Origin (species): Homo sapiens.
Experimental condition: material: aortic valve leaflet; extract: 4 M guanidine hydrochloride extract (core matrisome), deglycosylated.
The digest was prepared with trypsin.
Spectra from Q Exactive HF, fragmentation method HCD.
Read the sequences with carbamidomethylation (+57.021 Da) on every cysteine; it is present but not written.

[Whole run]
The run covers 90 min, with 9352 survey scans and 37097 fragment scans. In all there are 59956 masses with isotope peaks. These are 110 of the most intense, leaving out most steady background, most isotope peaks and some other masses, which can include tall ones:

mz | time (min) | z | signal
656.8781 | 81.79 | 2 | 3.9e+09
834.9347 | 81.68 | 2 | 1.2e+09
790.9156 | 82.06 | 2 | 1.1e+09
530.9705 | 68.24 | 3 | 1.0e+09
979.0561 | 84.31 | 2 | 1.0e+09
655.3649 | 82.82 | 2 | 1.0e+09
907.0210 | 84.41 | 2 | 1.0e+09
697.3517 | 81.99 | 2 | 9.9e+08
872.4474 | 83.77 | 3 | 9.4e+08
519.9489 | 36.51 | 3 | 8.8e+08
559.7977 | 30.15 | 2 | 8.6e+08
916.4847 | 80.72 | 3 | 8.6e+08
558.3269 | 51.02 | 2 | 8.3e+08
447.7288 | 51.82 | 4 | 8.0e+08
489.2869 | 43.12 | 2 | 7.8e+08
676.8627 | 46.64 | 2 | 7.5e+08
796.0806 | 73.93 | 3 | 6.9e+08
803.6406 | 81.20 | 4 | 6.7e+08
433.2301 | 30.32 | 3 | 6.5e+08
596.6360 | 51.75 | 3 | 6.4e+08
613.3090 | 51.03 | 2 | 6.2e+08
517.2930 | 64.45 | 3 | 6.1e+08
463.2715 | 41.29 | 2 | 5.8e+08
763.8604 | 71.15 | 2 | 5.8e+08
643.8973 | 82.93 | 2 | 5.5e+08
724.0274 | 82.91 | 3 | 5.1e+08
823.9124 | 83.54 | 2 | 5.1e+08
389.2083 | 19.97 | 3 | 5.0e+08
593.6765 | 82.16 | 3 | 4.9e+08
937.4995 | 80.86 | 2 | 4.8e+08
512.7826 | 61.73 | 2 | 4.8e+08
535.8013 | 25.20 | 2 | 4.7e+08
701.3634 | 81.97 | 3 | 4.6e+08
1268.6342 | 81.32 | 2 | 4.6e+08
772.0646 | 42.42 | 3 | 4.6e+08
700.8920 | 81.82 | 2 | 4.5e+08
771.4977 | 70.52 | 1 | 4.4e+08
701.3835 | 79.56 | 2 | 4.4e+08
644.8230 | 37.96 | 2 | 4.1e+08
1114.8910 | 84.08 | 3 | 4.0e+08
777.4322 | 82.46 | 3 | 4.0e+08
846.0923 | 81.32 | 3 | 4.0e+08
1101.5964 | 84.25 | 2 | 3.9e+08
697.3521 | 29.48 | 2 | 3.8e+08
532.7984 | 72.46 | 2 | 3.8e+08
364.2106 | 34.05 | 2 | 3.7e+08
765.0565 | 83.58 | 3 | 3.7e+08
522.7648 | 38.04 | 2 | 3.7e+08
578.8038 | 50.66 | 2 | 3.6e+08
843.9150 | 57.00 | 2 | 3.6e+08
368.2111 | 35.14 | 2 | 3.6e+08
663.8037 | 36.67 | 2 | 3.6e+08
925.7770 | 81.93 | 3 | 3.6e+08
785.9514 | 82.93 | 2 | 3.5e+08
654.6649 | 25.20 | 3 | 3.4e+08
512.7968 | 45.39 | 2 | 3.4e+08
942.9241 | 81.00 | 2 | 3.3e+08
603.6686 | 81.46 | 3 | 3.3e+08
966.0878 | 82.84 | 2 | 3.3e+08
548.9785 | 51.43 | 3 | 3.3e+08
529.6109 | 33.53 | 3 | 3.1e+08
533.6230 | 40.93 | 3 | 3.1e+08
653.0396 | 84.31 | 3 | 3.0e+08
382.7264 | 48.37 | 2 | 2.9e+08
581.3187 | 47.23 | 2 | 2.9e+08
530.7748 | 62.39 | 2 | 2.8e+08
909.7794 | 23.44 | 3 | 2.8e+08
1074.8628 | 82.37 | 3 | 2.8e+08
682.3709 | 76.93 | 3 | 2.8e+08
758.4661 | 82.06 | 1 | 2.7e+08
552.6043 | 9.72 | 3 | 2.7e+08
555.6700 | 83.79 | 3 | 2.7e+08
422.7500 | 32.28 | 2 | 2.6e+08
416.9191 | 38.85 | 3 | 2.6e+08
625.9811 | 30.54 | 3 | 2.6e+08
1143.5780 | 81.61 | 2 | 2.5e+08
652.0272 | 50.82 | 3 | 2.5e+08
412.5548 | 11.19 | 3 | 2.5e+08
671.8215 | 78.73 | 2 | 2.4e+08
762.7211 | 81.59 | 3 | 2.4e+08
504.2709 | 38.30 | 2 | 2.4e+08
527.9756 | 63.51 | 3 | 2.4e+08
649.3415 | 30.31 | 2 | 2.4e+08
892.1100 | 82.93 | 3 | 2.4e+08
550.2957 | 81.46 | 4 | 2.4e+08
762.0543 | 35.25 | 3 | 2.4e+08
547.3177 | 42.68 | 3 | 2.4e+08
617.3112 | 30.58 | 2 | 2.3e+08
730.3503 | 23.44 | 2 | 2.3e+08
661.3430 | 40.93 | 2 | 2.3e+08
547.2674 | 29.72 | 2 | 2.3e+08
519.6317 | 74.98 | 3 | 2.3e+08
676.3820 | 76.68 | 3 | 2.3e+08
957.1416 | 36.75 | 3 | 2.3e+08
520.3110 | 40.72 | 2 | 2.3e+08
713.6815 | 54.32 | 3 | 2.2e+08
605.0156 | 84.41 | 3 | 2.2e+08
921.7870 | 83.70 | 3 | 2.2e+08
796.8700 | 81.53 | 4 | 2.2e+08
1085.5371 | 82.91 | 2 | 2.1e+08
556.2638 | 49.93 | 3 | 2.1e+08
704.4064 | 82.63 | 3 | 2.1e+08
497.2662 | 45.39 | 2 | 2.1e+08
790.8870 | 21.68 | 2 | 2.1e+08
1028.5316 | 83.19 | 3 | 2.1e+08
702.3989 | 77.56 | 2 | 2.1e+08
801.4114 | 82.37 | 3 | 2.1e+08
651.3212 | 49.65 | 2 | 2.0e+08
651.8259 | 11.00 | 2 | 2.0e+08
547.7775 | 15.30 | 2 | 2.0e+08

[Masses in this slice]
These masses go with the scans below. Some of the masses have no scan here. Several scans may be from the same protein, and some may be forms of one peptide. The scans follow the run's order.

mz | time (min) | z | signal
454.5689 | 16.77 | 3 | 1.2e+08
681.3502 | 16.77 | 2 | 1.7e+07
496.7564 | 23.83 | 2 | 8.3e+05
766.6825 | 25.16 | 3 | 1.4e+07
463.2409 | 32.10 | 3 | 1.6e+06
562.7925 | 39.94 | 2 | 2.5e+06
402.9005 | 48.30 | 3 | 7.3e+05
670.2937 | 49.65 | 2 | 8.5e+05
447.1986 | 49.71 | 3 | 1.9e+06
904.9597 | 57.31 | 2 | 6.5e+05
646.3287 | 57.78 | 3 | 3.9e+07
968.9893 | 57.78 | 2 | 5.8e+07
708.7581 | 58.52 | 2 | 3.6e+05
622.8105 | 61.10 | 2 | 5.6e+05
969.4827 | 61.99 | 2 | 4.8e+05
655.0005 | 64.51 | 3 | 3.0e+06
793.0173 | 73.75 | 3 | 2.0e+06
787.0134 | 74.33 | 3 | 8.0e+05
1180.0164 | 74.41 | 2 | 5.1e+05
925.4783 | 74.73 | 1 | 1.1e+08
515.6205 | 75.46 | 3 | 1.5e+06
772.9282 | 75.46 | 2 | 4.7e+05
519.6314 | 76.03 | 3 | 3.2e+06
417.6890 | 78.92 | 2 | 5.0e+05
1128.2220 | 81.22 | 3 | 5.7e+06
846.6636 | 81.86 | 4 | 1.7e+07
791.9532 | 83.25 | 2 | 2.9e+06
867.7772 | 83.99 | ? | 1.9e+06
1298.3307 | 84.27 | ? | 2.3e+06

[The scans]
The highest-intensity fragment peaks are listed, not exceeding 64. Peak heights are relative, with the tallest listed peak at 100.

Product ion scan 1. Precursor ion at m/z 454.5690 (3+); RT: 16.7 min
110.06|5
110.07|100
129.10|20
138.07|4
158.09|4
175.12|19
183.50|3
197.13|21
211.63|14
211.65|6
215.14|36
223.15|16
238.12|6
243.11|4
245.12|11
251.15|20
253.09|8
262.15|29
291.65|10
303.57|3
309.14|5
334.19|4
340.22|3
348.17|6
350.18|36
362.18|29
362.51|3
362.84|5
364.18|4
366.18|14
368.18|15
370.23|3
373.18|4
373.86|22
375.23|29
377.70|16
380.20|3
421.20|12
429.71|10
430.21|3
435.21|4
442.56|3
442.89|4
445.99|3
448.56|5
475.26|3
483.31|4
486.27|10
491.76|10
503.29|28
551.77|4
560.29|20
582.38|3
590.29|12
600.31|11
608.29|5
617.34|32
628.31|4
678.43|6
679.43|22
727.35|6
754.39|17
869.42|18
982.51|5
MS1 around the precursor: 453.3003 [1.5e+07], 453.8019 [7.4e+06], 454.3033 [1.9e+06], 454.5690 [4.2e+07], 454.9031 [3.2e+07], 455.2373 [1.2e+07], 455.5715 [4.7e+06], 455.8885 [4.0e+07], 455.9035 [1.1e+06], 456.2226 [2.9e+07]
Sequences that fit:
* ELHLDHNQISR, very strong, 99%
From: Fibromodulin (FMOD, Q06828)
Assigned peaks: 110.07 imm H, 158.09 y1-NH3, 175.12 y1, 215.14 a2, 223.15 LH-CO internal, 243.11 NQ internal, 245.12 y2-NH3, 251.15 LH internal, 253.09 DH internal, 262.15 y2, 362.18 b3-H2O, 364.18 b6-H2O²⁺, 366.18 HLD internal, 373.86 y9³⁺, 375.23 y3, 377.70 y6²⁺, 380.20 b3, 421.20 b7-H2O²⁺, 430.21 b7²⁺, 435.21 y7²⁺, 448.56 parent-H2O³⁺, 475.26 b4-H2O, 486.27 y4-NH3, 491.76 y8²⁺, 503.29 y4, 551.77 y9-NH3²⁺, 560.29 y9²⁺, 590.29 b5-H2O, 600.31 y5-NH3, 608.29 b5, 617.34 y5, 727.35 b6-H2O, 754.39 y6, 869.42 y7, 982.51 y8

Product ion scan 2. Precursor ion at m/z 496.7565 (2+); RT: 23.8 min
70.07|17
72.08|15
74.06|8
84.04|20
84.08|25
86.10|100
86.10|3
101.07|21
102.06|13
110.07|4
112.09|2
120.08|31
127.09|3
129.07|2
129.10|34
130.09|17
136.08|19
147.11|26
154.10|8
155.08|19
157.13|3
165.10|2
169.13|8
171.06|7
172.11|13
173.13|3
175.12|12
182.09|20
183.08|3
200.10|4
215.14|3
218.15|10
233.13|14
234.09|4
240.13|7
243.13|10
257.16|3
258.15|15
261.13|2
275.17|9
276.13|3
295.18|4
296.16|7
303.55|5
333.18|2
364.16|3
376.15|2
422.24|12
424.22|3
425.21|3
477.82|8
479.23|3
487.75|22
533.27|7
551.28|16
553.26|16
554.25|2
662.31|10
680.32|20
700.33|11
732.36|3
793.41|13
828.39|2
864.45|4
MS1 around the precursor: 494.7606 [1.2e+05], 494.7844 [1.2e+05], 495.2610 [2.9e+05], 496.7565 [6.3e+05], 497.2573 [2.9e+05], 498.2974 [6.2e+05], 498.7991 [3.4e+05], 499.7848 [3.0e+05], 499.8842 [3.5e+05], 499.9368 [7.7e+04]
Sequences that fit:
* QALEEFQK, very strong, 99%
From: Complement component C8 beta chain (C8B, P07358)
Assigned peaks: 84.04 imm E-H2O, 84.08 imm K-NH3, 86.10 imm L/I, 101.07 a1, 102.06 imm E, 120.08 imm F, 129.10 y1-H2O, 130.09 y1-NH3, 147.11 y1, 172.11 a2, 182.09 b2-H2O, 183.08 b2-NH3, 200.10 b2, 215.14 LE-CO internal, 243.13 LE internal, 257.16 y2-H2O, 258.15 y2-NH3, 275.17 y2, 276.13 FQ internal, 295.18 b3-H2O, 296.16 b3-NH3, 422.24 y3, 424.22 b4-H2O, 487.75 parent-H2O²⁺, 533.27 y4-H2O, 551.28 y4, 553.26 b5-H2O, 662.31 y5-H2O, 680.32 y5, 700.33 b6-H2O, 793.41 y6, 828.39 b7-H2O, 864.45 y7

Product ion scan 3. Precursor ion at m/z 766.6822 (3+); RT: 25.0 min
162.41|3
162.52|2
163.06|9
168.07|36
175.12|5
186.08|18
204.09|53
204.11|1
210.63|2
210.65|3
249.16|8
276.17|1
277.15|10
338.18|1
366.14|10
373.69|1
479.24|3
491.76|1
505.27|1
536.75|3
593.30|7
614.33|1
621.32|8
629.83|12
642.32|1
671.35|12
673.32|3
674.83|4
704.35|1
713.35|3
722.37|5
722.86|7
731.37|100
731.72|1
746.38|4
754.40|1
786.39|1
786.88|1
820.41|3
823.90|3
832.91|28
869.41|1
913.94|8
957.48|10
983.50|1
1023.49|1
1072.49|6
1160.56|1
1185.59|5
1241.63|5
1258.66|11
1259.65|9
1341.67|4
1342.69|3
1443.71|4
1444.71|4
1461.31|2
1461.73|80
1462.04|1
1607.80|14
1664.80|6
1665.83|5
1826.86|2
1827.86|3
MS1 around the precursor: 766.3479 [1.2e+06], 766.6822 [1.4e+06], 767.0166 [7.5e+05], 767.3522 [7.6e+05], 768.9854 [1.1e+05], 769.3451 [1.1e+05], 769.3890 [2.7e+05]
Sequences that fit:
* LYLDHNN(HexNAc2Hex3Fuc1)LTR via the M+1 peak, strong, 90%
From: Fibromodulin (FMOD, Q06828)
Assigned peaks: 168.07 ox HexNAc-2H2O, 175.12 y1, 186.08 ox HexNAc-H2O, 204.09 ox HexNAc, 249.16 a2, 276.17 y2, 277.15 b2, 366.14 ox HexHexNAc, 479.24 HNNL internal, 491.76 y8²⁺, 505.27 b4, 614.33 a5, 629.83 Y0²⁺, 642.32 b5, 731.37 Y1²⁺, 754.40 y6, 832.91 Y2²⁺, 869.41 y7, 913.94 Y3²⁺, 983.50 b8, 1258.66 Y0, 1461.73 Y1, 1607.80 Y1+Fuc, 1664.80 Y2, 1826.86 Y3, 1827.86 Y3 13C

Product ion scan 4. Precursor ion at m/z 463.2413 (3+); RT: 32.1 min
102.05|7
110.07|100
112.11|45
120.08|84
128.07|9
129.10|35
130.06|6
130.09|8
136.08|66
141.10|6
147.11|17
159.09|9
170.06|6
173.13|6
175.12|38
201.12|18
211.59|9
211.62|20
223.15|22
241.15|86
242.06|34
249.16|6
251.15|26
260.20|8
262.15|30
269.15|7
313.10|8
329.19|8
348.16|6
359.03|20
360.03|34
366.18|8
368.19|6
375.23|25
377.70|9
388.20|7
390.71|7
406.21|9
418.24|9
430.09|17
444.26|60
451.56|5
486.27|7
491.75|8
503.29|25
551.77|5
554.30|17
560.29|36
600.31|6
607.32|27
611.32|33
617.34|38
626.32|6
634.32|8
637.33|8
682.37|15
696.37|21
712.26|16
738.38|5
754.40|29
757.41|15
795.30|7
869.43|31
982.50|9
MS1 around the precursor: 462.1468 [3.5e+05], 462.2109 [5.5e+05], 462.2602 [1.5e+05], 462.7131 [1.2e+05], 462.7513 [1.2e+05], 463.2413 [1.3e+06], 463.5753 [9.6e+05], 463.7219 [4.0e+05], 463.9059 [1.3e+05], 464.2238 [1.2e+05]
Compared with scan 1, the neutral mass is about 26.02 Da heavier. The peaks in common include that scan's y4, y5, y6, y6²⁺, y7, y8, y8²⁺ and y9²⁺. Moved by the same mass: that scan's b3 to 406.21, b5 to 634.32.
Sequences that fit:
* (+26)-ELHLDHNQISR, moderate, 80%
From: Fibromodulin (FMOD, Q06828), if the peptide is right
Assigned peaks: 102.05 imm E, 110.07 imm H, 128.07 a1, 173.13 IS-CO internal, 175.12 y1, 201.12 IS internal, 241.15 a2, 251.15 b4-H2O²⁺, 262.15 y2, 269.15 b2, 366.18 HLD internal, 375.23 y3, 377.70 y6²⁺, 388.20 b3-H2O, 406.21 b3, 486.27 y4-NH3, 491.75 y8²⁺, 503.29 y4, 551.77 y9-NH3²⁺, 560.29 y9²⁺, 600.31 y5-NH3, 617.34 y5, 634.32 b5, 754.40 y6, 869.43 y7, 982.50 y8

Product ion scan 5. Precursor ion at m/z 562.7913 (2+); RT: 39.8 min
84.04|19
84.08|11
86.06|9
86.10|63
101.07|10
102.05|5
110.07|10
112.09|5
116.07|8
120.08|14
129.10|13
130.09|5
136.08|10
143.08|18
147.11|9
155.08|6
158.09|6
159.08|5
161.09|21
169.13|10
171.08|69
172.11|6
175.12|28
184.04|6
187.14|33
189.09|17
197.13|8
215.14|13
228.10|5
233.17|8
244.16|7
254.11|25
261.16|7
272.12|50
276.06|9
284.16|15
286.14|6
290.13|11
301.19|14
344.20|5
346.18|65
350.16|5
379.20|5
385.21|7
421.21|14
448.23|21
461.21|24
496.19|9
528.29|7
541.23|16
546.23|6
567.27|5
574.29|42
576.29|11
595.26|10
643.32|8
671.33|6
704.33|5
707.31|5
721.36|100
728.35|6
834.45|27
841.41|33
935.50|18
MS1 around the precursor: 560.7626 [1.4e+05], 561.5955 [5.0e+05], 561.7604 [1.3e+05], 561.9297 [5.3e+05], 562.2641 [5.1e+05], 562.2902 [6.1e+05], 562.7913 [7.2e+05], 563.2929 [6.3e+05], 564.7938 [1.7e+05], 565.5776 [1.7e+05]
Sequences that fit:
* TSTPFNKSNK via the M+1 peak, weak, 55%
From: Bridge-like lipid transfer protein family member 1 (BLTP1, Q2LD37), if the peptide is right
Assigned peaks: 84.08 imm K-NH3, 120.08 imm F, 129.10 y1-H2O, 130.09 y1-NH3, 147.11 y1, 161.09 a2, 171.08 b2-H2O, 189.09 b2, 261.16 y2, 272.12 b3-H2O, 286.14 STP internal, 290.13 b3, 574.29 PFNKS internal, 834.45 y7, 935.50 y8

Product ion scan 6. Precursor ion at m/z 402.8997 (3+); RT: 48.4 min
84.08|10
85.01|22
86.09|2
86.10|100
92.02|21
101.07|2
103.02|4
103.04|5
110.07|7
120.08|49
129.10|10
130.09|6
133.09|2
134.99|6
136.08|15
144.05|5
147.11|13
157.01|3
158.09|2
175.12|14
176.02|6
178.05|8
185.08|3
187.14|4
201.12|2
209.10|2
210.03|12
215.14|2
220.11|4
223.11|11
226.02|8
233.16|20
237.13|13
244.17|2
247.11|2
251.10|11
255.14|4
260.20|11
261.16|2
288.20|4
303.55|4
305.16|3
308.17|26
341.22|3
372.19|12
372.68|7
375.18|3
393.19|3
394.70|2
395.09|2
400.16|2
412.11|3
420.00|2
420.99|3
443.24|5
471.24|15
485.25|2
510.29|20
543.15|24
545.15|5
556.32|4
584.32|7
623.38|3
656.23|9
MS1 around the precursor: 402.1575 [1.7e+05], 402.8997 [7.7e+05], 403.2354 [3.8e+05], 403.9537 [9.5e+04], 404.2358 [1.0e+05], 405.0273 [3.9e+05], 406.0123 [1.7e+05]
Sequences that fit:
* VHAYIISYLK, very strong, 99%
From: EH domain-containing protein 2 (EHD2, Q9NZN4) (or a close relative)
Assigned peaks: 84.08 imm K-NH3, 86.10 imm L/I, 110.07 imm H, 129.10 y1-H2O, 130.09 y1-NH3, 136.08 imm Y, 147.11 y1, 237.13 b2, 260.20 y2, 308.17 b3, 443.24 a4, 471.24 b4, 485.25 HAYI internal, 510.29 y4, 556.32 a5, 584.32 b5, 623.38 y5

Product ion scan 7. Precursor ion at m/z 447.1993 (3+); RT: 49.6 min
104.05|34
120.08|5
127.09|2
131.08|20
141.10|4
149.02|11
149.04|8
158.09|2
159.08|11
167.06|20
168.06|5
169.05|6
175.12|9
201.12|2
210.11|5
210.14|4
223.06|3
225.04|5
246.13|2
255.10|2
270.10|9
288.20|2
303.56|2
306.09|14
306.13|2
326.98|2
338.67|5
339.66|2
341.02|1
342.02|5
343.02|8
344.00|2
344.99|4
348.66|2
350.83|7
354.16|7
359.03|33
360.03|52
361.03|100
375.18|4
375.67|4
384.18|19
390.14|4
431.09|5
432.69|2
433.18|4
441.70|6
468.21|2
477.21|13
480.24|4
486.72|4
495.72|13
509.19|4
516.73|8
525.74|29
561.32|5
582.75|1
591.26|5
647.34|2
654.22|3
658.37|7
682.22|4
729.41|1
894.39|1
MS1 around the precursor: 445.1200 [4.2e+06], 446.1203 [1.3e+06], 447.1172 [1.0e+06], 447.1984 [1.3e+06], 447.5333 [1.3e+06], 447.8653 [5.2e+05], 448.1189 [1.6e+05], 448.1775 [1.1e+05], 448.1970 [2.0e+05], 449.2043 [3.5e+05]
Sequences that fit:
* SAMPADAPLCLR and a calcium ion in place of two protons (+37.947 Da), position not fixed by the fragments, strong, 90%
From: Fibromodulin (FMOD, Q06828)
Assigned peaks: 104.05 imm M, 131.08 a2, 158.09 y1-NH3, 159.08 b2, 175.12 y1, 288.20 y2, 350.83 y9³⁺, 432.69 y7-H2O²⁺, 433.18 y7-NH3²⁺, 441.70 y7²⁺, 468.21 y8-H2O²⁺, 477.21 y8²⁺, 516.73 y9-H2O²⁺, 525.74 y9²⁺, 561.32 y4, 591.26 y10²⁺, 654.22 a7, 658.37 y5, 682.22 b7, 729.41 y6

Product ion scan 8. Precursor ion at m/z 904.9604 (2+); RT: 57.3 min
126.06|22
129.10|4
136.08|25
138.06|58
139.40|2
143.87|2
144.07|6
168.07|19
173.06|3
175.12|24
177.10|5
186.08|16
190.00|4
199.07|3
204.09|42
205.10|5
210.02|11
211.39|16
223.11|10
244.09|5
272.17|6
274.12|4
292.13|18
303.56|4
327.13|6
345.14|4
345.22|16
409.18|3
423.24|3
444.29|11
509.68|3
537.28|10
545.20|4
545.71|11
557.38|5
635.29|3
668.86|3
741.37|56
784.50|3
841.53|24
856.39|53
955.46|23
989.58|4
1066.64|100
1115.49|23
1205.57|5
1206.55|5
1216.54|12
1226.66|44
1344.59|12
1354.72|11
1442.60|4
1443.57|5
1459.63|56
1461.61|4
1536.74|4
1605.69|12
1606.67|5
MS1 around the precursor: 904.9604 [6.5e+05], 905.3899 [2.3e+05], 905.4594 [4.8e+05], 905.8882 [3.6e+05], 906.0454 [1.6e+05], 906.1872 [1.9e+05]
Sequences that fit:
* GFSYQCPQGQVIVAVR, very strong, 99%
From: Dermatopontin (DPT, Q07507)
Assigned peaks: 136.08 imm Y, 175.12 y1, 177.10 a2, 205.10 b2, 274.12 b3-H2O, 292.13 b3, 345.22 y3, 444.29 y4, 557.38 y5, 784.50 y7, 841.53 y8, 1066.64 y10, 1226.66 y11, 1354.72 y12

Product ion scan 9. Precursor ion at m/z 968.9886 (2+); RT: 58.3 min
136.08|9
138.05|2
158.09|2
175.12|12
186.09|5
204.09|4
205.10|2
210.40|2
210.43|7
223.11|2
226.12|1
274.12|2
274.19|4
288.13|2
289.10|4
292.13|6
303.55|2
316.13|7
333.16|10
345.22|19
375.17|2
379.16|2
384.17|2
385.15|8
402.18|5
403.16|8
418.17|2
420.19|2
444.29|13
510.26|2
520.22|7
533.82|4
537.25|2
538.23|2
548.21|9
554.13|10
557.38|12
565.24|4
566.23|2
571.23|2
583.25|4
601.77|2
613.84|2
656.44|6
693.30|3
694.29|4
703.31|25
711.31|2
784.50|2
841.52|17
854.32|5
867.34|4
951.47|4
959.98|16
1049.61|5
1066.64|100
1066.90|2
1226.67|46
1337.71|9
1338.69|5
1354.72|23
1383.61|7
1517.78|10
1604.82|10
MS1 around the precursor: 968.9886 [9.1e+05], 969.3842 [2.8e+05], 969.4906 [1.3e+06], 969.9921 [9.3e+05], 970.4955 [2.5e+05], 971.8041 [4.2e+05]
Compared with scan 8, the neutral mass is about 128.06 Da heavier. Recurring here: that scan's y3, y4, y5, y7, y8, y10, y11 and y12. Moved by the same mass: scan 8's b2 to 333.16 (b3 here), b3 to 420.19 (b4 here).
Sequences that fit:
* QGFSYQCPQGQVIVAVR, very strong, 99%
From: Dermatopontin (DPT, Q07507)
Assigned peaks: 136.08 imm Y, 158.09 a2, 175.12 y1, 186.09 b2, 205.10 GF internal, 226.12 PQ internal, 274.19 y2, 289.10 QC internal, 292.13 YQ internal, 316.13 b3-NH3, 333.16 b3, 345.22 y3, 379.16 SYQ internal, 402.18 b4-H2O, 403.16 b4-NH3, 420.19 b4, 444.29 y4, 510.26 PQGQV internal, 533.82 y10²⁺, 557.38 y5, 565.24 b5-H2O, 566.23 b5-NH3, 583.25 b5, 613.84 y11²⁺, 656.44 y6, 693.30 b6-H2O, 694.29 b6-NH3, 711.31 b6, 784.50 y7, 841.52 y8, 854.32 b7-NH3, 959.98 parent-H2O²⁺, 1049.61 y10-NH3, 1066.64 y10, 1226.67 y11, 1337.71 y12-NH3, 1354.72 y12, 1517.78 y13, 1604.82 y14

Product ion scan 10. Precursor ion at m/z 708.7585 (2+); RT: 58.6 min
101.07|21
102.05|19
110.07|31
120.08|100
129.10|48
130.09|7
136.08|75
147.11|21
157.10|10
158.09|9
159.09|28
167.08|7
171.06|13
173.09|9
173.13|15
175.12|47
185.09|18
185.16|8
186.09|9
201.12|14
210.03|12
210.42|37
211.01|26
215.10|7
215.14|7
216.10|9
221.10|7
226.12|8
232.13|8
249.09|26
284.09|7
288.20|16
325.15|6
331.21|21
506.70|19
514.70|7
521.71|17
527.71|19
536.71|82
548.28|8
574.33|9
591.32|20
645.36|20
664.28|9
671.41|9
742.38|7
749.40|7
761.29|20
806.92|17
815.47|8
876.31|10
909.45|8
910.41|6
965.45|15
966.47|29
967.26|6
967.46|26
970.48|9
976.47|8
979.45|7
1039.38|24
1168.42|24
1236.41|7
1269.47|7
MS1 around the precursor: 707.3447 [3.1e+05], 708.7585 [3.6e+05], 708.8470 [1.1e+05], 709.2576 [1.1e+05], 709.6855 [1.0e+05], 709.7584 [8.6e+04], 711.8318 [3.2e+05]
Sequences that fit:
* M(ox)TEYDCEFANV and a sodium ion in place of a proton (+21.982 Da), position not fixed by the fragments, moderate, 70%
From: Dermatopontin (DPT, Q07507), if the peptide is right
Assigned peaks: 102.05 imm E, 120.08 imm F, 136.08 imm Y, 185.09 b2-CH4SO, 215.10 y2-NH3, 221.10 a2, 232.13 y2, 249.09 b2, 761.29 y6, 876.31 y7, 967.26 b7, 1039.38 y8, 1168.42 y9, 1269.47 y10

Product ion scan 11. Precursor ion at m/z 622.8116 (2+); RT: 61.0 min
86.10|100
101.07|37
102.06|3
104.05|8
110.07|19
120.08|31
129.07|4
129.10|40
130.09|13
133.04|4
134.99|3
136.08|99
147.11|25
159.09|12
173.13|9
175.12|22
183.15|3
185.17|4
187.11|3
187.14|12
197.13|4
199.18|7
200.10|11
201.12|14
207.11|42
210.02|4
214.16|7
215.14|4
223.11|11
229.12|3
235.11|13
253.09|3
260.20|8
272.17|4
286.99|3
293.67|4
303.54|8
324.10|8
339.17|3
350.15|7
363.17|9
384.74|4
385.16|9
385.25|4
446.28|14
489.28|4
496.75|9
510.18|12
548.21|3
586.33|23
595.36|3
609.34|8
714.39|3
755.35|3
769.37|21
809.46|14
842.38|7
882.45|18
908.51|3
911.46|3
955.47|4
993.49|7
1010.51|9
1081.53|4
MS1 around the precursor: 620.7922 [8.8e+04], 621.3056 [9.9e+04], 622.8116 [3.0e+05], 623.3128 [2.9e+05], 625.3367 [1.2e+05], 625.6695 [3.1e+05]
Sequences that fit:
* YAQICYWIK, very strong, 99%
From: Serine protease 23 (PRSS23, O95084)
Assigned peaks: 86.10 imm L/I, 101.07 imm Q, 129.10 y1-H2O, 130.09 y1-NH3, 133.04 imm C(cam), 136.08 imm Y, 147.11 y1, 159.09 imm W, 200.10 AQ internal, 207.11 a2, 235.11 b2, 260.20 y2, 324.10 CY internal, 350.15 YW internal, 363.17 b3, 446.28 y3, 510.18 CYW internal, 609.34 y4, 769.37 y5, 882.45 y6, 993.49 y7-NH3, 1010.51 y7, 1081.53 y8

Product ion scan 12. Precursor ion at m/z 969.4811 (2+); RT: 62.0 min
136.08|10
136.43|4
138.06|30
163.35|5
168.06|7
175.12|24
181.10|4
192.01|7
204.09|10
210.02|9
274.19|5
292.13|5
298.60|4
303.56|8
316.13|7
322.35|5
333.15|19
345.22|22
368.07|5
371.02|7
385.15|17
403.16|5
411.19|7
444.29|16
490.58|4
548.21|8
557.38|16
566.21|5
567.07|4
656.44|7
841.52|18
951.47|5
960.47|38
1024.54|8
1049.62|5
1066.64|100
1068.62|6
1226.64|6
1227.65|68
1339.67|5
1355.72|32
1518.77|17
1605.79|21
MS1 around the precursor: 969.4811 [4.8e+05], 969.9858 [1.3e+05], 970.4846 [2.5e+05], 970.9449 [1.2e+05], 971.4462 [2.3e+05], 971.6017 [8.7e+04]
Compared with scan 9, this peptide measures about 0.98 Da heavier. Shared peaks include that scan's y1, y2, y3, y4, y5, y6, y8 and y10. Shifted by that mass: scan 9's y12 to 1355.72, y13 to 1518.77, y14 to 1605.79.
Sequences that fit:
* QGFSYQ(deam)CPQGQVIVAVR, very strong, 98%
From: Dermatopontin (DPT, Q07507)
Assigned peaks: 136.08 imm Y, 175.12 y1, 274.19 y2, 292.13 GFS internal, 316.13 b3-NH3, 333.15 b3, 345.22 y3, 403.16 b4-NH3, 411.19 PQGQ internal, 444.29 y4, 557.38 y5, 656.44 y6, 841.52 y8, 960.47 parent-H2O²⁺, 1049.62 y10-NH3, 1066.64 y10, 1355.72 y12, 1518.77 y13, 1605.79 y14

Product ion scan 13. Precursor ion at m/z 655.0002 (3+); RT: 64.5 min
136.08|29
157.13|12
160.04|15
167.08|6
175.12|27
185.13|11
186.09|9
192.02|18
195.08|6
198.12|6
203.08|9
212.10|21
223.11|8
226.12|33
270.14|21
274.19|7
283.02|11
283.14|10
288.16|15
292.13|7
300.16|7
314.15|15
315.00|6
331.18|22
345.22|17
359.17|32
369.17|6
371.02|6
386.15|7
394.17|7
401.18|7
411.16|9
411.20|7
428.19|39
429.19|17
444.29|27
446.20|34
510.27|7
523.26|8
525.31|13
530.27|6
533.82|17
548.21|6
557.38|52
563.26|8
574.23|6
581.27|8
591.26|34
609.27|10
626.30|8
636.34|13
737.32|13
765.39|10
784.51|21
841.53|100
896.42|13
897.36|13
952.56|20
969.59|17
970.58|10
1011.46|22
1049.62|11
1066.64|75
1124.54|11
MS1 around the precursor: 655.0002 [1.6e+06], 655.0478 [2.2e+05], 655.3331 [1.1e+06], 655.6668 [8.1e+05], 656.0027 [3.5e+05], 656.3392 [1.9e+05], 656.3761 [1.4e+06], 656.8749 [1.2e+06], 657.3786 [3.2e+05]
Compared with scan 9, this peptide measures about 26.02 Da heavier. The peaks in common include scan 9's y2, y3, y4, y5, y7, y8, y10 and y10²⁺. Moved by the same mass: that scan's b2 to 212.10, b3 to 359.17, b4 to 446.20, b5 to 609.27, b6 to 737.32.
Sequences that fit:
* (+26)-QGFSYQCPQGQVIVAVR, strong, 90%
From: Dermatopontin (DPT, Q07507)
Assigned peaks: 136.08 imm Y, 175.12 y1, 186.09 QG internal, 195.08 b2-NH3, 198.12 PQ-CO internal, 212.10 b2, 226.12 PQ internal, 274.19 y2, 283.14 PQG internal, 292.13 YQ internal, 314.15 QGQ internal, 331.18 a3, 345.22 y3, 359.17 b3, 386.15 QCP internal, 428.19 b4-H2O, 444.29 y4, 446.20 b4, 510.27 PQGQV internal, 525.31 y10-NH3²⁺, 533.82 y10²⁺, 557.38 y5, 581.27 a5, 591.26 b5-H2O, 609.27 b5, 737.32 b6, 784.51 y7, 841.53 y8, 897.36 b7, 952.56 y9-NH3, 969.59 y9, 1049.62 y10-NH3, 1066.64 y10

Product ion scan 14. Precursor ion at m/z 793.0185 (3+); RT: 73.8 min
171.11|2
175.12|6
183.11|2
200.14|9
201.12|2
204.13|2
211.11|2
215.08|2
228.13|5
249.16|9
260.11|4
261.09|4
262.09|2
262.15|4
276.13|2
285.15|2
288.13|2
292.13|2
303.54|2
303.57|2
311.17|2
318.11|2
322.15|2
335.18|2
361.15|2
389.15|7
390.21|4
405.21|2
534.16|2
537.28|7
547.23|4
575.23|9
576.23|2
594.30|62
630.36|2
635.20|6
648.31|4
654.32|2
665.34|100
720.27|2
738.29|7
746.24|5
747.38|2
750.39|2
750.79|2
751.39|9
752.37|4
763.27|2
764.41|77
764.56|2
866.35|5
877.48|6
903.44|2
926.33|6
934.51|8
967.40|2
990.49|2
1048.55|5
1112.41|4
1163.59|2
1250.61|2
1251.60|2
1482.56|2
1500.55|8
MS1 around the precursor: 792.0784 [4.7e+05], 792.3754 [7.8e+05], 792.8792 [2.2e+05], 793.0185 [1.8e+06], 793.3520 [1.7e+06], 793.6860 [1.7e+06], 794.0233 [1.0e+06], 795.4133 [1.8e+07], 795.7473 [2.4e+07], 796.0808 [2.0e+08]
Sequences that fit:
* AGMEWYQTCSN(deam)NGLVAGFQSR, moderate, 80%
* AGMEWYQTCSNN(deam)GLVAGFQSR, very weak, 15%
The peaks do not settle the modification site.
From: Dermatopontin (DPT, Q07507)
Assigned peaks for the first candidate: 171.11 GL internal, 175.12 y1, 228.13 VAG internal, 260.11 b3, 261.09 ME internal, 262.09 TC internal, 262.15 y2, 276.13 FQ internal, 285.15 NGL internal, 292.13 YQ internal, 318.11 GME internal, 361.15 a4, 389.15 b4, 390.21 y3, 537.28 y4, 547.23 a5, 575.23 b5, 594.30 y5, 648.31 y6-NH3, 665.34 y6, 720.27 b6-H2O, 738.29 b6, 747.38 y7-NH3, 764.41 y7, 866.35 b7, 877.48 y8, 934.51 y9, 967.40 b8, 1048.55 y10, 1163.59 y11, 1250.61 y12, 1482.56 b13-H2O, 1500.55 b13

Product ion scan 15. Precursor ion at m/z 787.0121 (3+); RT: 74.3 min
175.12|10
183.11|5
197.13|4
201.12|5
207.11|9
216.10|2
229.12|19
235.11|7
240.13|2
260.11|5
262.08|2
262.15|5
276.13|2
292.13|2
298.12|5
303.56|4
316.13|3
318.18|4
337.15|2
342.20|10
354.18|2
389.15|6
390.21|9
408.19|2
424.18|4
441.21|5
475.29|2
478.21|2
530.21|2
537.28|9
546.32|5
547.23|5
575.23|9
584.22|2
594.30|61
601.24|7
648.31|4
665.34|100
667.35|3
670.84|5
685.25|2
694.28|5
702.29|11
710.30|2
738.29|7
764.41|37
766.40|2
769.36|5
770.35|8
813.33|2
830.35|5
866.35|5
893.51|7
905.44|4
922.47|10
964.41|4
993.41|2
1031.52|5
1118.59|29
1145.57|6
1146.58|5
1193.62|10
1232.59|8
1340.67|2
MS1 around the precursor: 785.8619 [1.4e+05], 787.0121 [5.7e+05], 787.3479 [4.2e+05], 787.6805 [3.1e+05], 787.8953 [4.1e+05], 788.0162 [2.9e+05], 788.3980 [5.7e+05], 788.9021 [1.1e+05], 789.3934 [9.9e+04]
Sequences that fit:
* AGMEWYQTCSNN(-nh3)GLVAGFQSR, weak, 55%
* AGMEWYQTCSN(-nh3)NGLVAGFQSR, very weak, 15%
The peaks do not settle the modification site.
From: Dermatopontin (DPT, Q07507), if the peptide is right
Assigned peaks for the first candidate: 175.12 y1, 216.10 QS internal, 260.11 b3, 262.08 TC internal, 262.15 y2, 276.13 FQ internal, 292.13 YQ internal, 298.12 EW-H2O internal, 316.13 EW internal, 389.15 b4, 390.21 y3, 478.21 WYQ internal, 537.28 y4, 547.23 a5, 575.23 b5, 594.30 y5, 648.31 y6-NH3, 665.34 y6, 710.30 a6, 738.29 b6, 764.41 y7, 866.35 b7, 1031.52 y10, 1145.57 y11, 1232.59 y12

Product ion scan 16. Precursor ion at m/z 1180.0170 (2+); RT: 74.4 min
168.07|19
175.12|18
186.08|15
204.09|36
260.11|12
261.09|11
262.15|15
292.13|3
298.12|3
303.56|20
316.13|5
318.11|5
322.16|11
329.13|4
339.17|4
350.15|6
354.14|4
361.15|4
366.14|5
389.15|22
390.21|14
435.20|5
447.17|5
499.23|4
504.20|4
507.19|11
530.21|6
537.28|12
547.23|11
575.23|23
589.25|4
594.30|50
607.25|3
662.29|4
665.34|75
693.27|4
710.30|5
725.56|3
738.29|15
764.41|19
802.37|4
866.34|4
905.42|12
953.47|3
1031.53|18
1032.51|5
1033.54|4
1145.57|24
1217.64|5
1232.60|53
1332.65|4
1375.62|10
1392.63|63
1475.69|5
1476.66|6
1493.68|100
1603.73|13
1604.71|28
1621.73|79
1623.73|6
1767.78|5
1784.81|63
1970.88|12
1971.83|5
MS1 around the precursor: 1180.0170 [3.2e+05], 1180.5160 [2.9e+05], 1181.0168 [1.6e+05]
Sequences that fit:
* AGMEWYQTCSNN(-nh3)GLVAGFQSR, moderate, 65%
* AGMEWYQTCSN(-nh3)NGLVAGFQSR, very weak, 5%
The peaks do not settle the modification site.
From: Dermatopontin (DPT, Q07507), if the peptide is right
Assigned peaks for the first candidate: 175.12 y1, 260.11 b3, 261.09 ME internal, 262.15 y2, 292.13 YQ internal, 298.12 EW-H2O internal, 316.13 EW internal, 318.11 GME internal, 322.16 WY-CO internal, 350.15 WY internal, 361.15 a4, 389.15 b4, 390.21 y3, 447.17 MEW internal, 537.28 y4, 547.23 a5, 575.23 b5, 594.30 y5, 665.34 y6, 710.30 a6, 738.29 b6, 764.41 y7, 802.37 y15-H2O²⁺, 866.34 b7, 1031.53 y10, 1145.57 y11, 1232.60 y12, 1375.62 y13-NH3, 1392.63 y13, 1476.66 y14-NH3, 1493.68 y14, 1603.73 y15-H2O, 1604.71 y15-NH3, 1621.73 y15, 1767.78 y16-NH3, 1784.81 y16, 1970.88 y17

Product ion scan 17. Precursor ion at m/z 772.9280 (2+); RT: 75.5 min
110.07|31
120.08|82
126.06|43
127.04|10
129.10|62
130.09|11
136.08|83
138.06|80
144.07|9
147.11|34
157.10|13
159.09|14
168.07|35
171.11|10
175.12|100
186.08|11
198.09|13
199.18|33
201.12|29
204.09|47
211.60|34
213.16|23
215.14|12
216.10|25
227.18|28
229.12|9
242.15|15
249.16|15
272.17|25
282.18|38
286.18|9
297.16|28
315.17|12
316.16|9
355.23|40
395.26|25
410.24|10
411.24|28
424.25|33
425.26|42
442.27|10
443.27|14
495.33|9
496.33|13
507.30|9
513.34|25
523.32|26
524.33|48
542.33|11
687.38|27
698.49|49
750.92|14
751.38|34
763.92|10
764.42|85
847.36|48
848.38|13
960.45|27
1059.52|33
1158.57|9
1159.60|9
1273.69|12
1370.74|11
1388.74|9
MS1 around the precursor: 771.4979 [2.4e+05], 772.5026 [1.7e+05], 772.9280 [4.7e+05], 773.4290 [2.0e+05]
Sequences that fit:
* RDTMVEDLVVLVR, very strong, 99%
From: Complement component C8 beta chain (C8B, P07358)
Assigned peaks: 175.12 y1, 698.49 y6, 763.92 parent-H2O²⁺, 764.42 parent-NH3²⁺, 847.36 b7, 960.45 b8, 1059.52 b9, 1158.57 b10, 1273.69 y11, 1370.74 b12, 1388.74 y12

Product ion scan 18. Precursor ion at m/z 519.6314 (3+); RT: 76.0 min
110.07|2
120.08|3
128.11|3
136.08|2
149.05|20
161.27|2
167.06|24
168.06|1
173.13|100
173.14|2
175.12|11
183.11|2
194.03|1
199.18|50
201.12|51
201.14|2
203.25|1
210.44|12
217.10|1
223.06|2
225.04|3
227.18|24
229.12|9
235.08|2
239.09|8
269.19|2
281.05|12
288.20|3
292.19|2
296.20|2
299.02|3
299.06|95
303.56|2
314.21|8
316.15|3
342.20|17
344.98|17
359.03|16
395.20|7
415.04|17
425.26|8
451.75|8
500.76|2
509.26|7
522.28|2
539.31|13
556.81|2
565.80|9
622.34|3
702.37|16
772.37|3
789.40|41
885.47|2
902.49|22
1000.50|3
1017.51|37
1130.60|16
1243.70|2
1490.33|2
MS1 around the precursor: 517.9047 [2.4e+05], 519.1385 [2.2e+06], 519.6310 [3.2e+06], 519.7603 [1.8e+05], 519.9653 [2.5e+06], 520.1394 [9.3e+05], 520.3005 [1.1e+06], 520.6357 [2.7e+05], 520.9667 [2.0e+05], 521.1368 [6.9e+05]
Sequences that fit:
* SLILLDLSYNHLR, very strong, 99%
From: Fibromodulin (FMOD, Q06828)
Assigned peaks: 110.07 imm H, 136.08 imm Y, 173.13 a2, 175.12 y1, 183.11 b2-H2O, 199.18 LI-CO internal, 201.12 b2, 227.18 LI internal, 229.12 LD internal, 288.20 y2, 296.20 b3-H2O, 314.21 b3, 316.15 DLS internal, 342.20 LLD internal, 395.20 y6²⁺, 425.26 y3, 451.75 y7²⁺, 509.26 y8²⁺, 522.28 y4-NH3, 539.31 y4, 565.80 y9²⁺, 622.34 y10²⁺, 702.37 y5, 772.37 y6-NH3, 789.40 y6, 902.49 y7, 1017.51 y8, 1130.60 y9

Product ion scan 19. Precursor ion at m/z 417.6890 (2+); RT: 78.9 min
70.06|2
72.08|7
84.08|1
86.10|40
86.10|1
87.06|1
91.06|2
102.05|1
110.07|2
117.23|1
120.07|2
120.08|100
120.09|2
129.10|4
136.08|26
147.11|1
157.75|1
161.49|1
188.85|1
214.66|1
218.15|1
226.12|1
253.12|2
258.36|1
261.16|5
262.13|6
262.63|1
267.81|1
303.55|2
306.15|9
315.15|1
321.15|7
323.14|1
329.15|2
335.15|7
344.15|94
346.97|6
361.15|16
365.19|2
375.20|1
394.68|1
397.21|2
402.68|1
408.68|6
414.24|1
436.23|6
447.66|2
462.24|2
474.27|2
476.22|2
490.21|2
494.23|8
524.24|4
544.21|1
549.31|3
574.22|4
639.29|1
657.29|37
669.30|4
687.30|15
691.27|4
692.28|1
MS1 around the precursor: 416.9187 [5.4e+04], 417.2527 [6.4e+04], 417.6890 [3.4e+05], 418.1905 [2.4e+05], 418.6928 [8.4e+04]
Sequences that fit: unidentified

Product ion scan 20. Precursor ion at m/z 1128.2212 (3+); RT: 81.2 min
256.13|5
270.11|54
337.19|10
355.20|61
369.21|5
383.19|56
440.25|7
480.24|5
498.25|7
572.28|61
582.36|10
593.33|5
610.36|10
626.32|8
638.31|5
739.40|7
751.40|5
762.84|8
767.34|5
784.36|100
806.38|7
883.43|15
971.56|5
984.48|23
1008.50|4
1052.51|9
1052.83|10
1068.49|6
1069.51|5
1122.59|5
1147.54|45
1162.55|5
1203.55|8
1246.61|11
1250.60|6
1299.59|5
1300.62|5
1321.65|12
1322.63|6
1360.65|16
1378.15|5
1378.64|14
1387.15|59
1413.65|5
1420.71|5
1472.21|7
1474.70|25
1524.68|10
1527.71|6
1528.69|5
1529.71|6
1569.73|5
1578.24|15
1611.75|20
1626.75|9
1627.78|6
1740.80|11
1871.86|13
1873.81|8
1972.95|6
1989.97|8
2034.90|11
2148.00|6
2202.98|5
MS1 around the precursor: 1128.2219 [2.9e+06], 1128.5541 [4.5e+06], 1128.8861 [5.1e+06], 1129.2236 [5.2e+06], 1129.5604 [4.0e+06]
Sequences that fit:
* KVPDGLPSALEQLYMEHNNVYTVPDSYFR, very strong, 99%
From: Fibromodulin (FMOD, Q06828)
Assigned peaks: 256.13 PSA internal, 270.11 PDG internal, 355.20 GLPS internal, 369.21 LPSA internal, 383.19 PDGL internal, 440.25 b4, 480.24 b5-NH3, 498.25 PSALE internal, 572.28 y4, 582.36 a6, 593.33 b6-NH3, 610.36 b6, 626.32 PSALEQ internal, 767.34 y6-NH3, 784.36 y6, 806.38 y13²⁺, 883.43 y7, 984.48 y8, 1147.54 y9, 1246.61 y10, 1360.65 y11, 1378.15 y23-H2O²⁺, 1378.64 y23-NH3²⁺, 1387.15 y23²⁺, 1472.21 y25²⁺, 1474.70 y12, 1529.71 y26²⁺, 1569.73 y27-NH3²⁺, 1578.24 y27²⁺, 1611.75 y13, 1627.78 y28²⁺, 1740.80 y14, 2034.90 y16, 2148.00 y17

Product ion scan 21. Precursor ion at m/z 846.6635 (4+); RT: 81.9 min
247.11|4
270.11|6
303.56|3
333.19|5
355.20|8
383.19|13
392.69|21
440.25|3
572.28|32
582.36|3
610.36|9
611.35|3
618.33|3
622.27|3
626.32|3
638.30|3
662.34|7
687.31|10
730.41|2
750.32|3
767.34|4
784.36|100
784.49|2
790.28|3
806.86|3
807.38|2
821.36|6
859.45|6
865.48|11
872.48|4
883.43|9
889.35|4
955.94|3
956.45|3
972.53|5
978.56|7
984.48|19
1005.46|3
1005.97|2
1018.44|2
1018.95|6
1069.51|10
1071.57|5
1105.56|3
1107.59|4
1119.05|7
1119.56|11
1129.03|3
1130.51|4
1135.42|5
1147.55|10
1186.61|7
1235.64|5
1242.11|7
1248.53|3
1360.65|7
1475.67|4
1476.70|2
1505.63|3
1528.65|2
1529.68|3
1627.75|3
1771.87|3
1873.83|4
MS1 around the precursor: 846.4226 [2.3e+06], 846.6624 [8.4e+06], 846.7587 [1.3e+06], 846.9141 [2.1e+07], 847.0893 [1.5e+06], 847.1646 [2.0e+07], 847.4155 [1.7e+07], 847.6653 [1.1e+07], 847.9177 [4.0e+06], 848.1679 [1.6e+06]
Relative to scan 20, the neutral mass is about 0.98 Da heavier. Shared peaks include that scan's b4, b6, y4, y6, y7, y8, y9 and y11. Shifted by that mass, divided by the ion's charge: that scan's y12 to 1475.67, y13²⁺ to 806.86.
Sequences that fit:
* KVPDGLPSALEQLYMEHN(deam)NVYTVPDSYFR, strong, 90%
* KVPDGLPSALEQLYMEHNN(deam)VYTVPDSYFR, very weak, 5%
The peaks do not settle the modification site.
From: Fibromodulin (FMOD, Q06828)
Assigned peaks for the first candidate: 270.11 PDG internal, 355.20 GLPS internal, 383.19 PDGL internal, 392.69 y6²⁺, 440.25 b4, 572.28 y4, 582.36 a6, 610.36 b6, 618.33 b12²⁺, 626.32 PSALEQ internal, 687.31 y5, 767.34 y6-NH3, 784.36 y6, 806.86 y13²⁺, 865.48 b9, 883.43 y7, 978.56 b10, 984.48 y8, 1018.44 y16²⁺, 1069.51 b19²⁺, 1107.59 b11, 1119.05 b20²⁺, 1119.56 b20²⁺ 13C, 1130.51 y9-NH3, 1147.55 y9, 1235.64 b12, 1242.11 b22-H2O²⁺, 1360.65 y11, 1475.67 y12, 1771.87 b16

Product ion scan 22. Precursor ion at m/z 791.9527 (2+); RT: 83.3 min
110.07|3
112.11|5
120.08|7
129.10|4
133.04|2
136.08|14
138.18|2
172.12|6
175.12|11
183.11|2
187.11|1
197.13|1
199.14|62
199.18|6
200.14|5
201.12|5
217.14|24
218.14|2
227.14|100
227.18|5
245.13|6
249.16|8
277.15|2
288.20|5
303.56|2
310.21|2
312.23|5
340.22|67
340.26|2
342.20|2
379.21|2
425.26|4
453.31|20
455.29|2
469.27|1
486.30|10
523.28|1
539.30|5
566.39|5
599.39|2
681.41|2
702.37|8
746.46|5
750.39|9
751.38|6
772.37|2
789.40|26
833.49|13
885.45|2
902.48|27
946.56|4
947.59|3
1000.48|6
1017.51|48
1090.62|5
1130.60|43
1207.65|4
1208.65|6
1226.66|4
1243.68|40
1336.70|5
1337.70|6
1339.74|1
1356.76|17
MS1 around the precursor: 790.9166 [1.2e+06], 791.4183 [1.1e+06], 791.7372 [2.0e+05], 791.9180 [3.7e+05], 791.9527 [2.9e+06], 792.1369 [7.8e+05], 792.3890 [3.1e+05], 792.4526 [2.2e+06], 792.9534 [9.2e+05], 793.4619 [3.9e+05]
Relative to scan 18, this peptide measures about 26.02 Da heavier. Recurring here: scan 18's y2, y3, y4, y5, y6, y7, y8 and y9. Shifted by that mass: that scan's b2 to 227.14, b3 to 340.22.
Sequences that fit:
* (+26)-SLILLDLSYNHLR, strong, 85%
From: Fibromodulin (FMOD, Q06828)
Assigned peaks: 110.07 imm H, 136.08 imm Y, 175.12 y1, 183.11 LS-H2O internal, 199.14 a2, 199.18 LI-CO internal, 201.12 LS internal, 227.14 b2, 227.18 LI internal, 288.20 y2, 312.23 a3, 340.22 b3, 342.20 LLD internal, 425.26 y3, 453.31 b4, 455.29 ILLD internal, 539.30 y4, 566.39 b5, 681.41 b6, 702.37 y5, 772.37 y6-NH3, 789.40 y6, 885.45 y7-NH3, 902.48 y7, 1000.48 y8-NH3, 1017.51 y8, 1130.60 y9, 1226.66 y10-NH3, 1243.68 y10, 1339.74 y11-NH3, 1356.76 y11

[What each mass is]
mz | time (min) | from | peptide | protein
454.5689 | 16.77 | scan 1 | ELHLDHNQISR | FMOD
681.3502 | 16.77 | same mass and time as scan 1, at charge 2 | ELHLDHNQISR | FMOD
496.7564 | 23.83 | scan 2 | QALEEFQK | C8B
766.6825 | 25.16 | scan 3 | LYLDHNN(HexNAc2Hex3Fuc1)LTR via the M+1 peak | FMOD
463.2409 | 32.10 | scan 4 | (+26)-ELHLDHNQISR (uncertain) | FMOD, if the peptide is right
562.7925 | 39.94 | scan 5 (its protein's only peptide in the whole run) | TSTPFNKSNK via the M+1 peak (uncertain) | BLTP1, if the peptide is right (rests on one peptide)
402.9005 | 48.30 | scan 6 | VHAYIISYLK | EHD2 (or a close relative)
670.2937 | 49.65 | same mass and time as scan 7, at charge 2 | SAMPADAPLCLR + a calcium ion in place of two protons (+37.947 Da) (site open) | FMOD
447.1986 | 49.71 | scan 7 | SAMPADAPLCLR with a calcium ion in place of two protons (+37.947 Da) (unlocalised) | FMOD
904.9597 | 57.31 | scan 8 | GFSYQCPQGQVIVAVR | DPT
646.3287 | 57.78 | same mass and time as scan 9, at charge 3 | QGFSYQCPQGQVIVAVR | DPT
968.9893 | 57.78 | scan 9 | QGFSYQCPQGQVIVAVR | DPT
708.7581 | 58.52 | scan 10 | M(ox)TEYDCEFANV, carrying a sodium ion in place of a proton (+21.982 Da) at an undetermined site (uncertain) | DPT, if the peptide is right
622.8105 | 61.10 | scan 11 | YAQICYWIK | PRSS23
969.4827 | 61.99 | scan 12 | QGFSYQ(deam)CPQGQVIVAVR | DPT
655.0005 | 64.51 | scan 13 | (+26)-QGFSYQCPQGQVIVAVR | DPT
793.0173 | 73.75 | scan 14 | AGMEWYQTCSN(deam)NGLVAGFQSR (site uncertain) | DPT
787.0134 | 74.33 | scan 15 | AGMEWYQTCSNN(-nh3)GLVAGFQSR (uncertain) | DPT, if the peptide is right
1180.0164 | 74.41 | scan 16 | AGMEWYQTCSNN(-nh3)GLVAGFQSR (uncertain) | DPT, if the peptide is right
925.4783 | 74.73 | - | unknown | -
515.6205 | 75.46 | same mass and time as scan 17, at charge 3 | RDTMVEDLVVLVR | C8B
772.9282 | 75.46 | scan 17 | RDTMVEDLVVLVR | C8B
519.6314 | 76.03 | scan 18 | SLILLDLSYNHLR | FMOD
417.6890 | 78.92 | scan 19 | unknown | -
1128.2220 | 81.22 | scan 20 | KVPDGLPSALEQLYMEHNNVYTVPDSYFR | FMOD
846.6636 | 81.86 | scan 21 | KVPDGLPSALEQLYMEHN(deam)NVYTVPDSYFR (site uncertain) | FMOD
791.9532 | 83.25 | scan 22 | (+26)-SLILLDLSYNHLR | FMOD
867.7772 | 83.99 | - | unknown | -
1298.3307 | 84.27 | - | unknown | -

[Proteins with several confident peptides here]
- Scans 1, 3, 7, 18, 20, 21 and 22: 5 peptides of Fibromodulin (FMOD, Q06828). These scans cover residues 160-169, 180-190, 224-265 and 358-369 of its 376 residues. Scan 4 may belong here too.
- Scans 2 and 17: 2 peptides of Complement component C8 beta chain (C8B, P07358). These scans cover residues 416-428 and 491-498 of its 591 residues.
- Scans 8, 9, 12, 13 and 14: 3 peptides of Dermatopontin (DPT, Q07507). These scans cover residues 44-60 and 98-118 of its 201 residues. Scans 10, 15 and 16 may belong here too.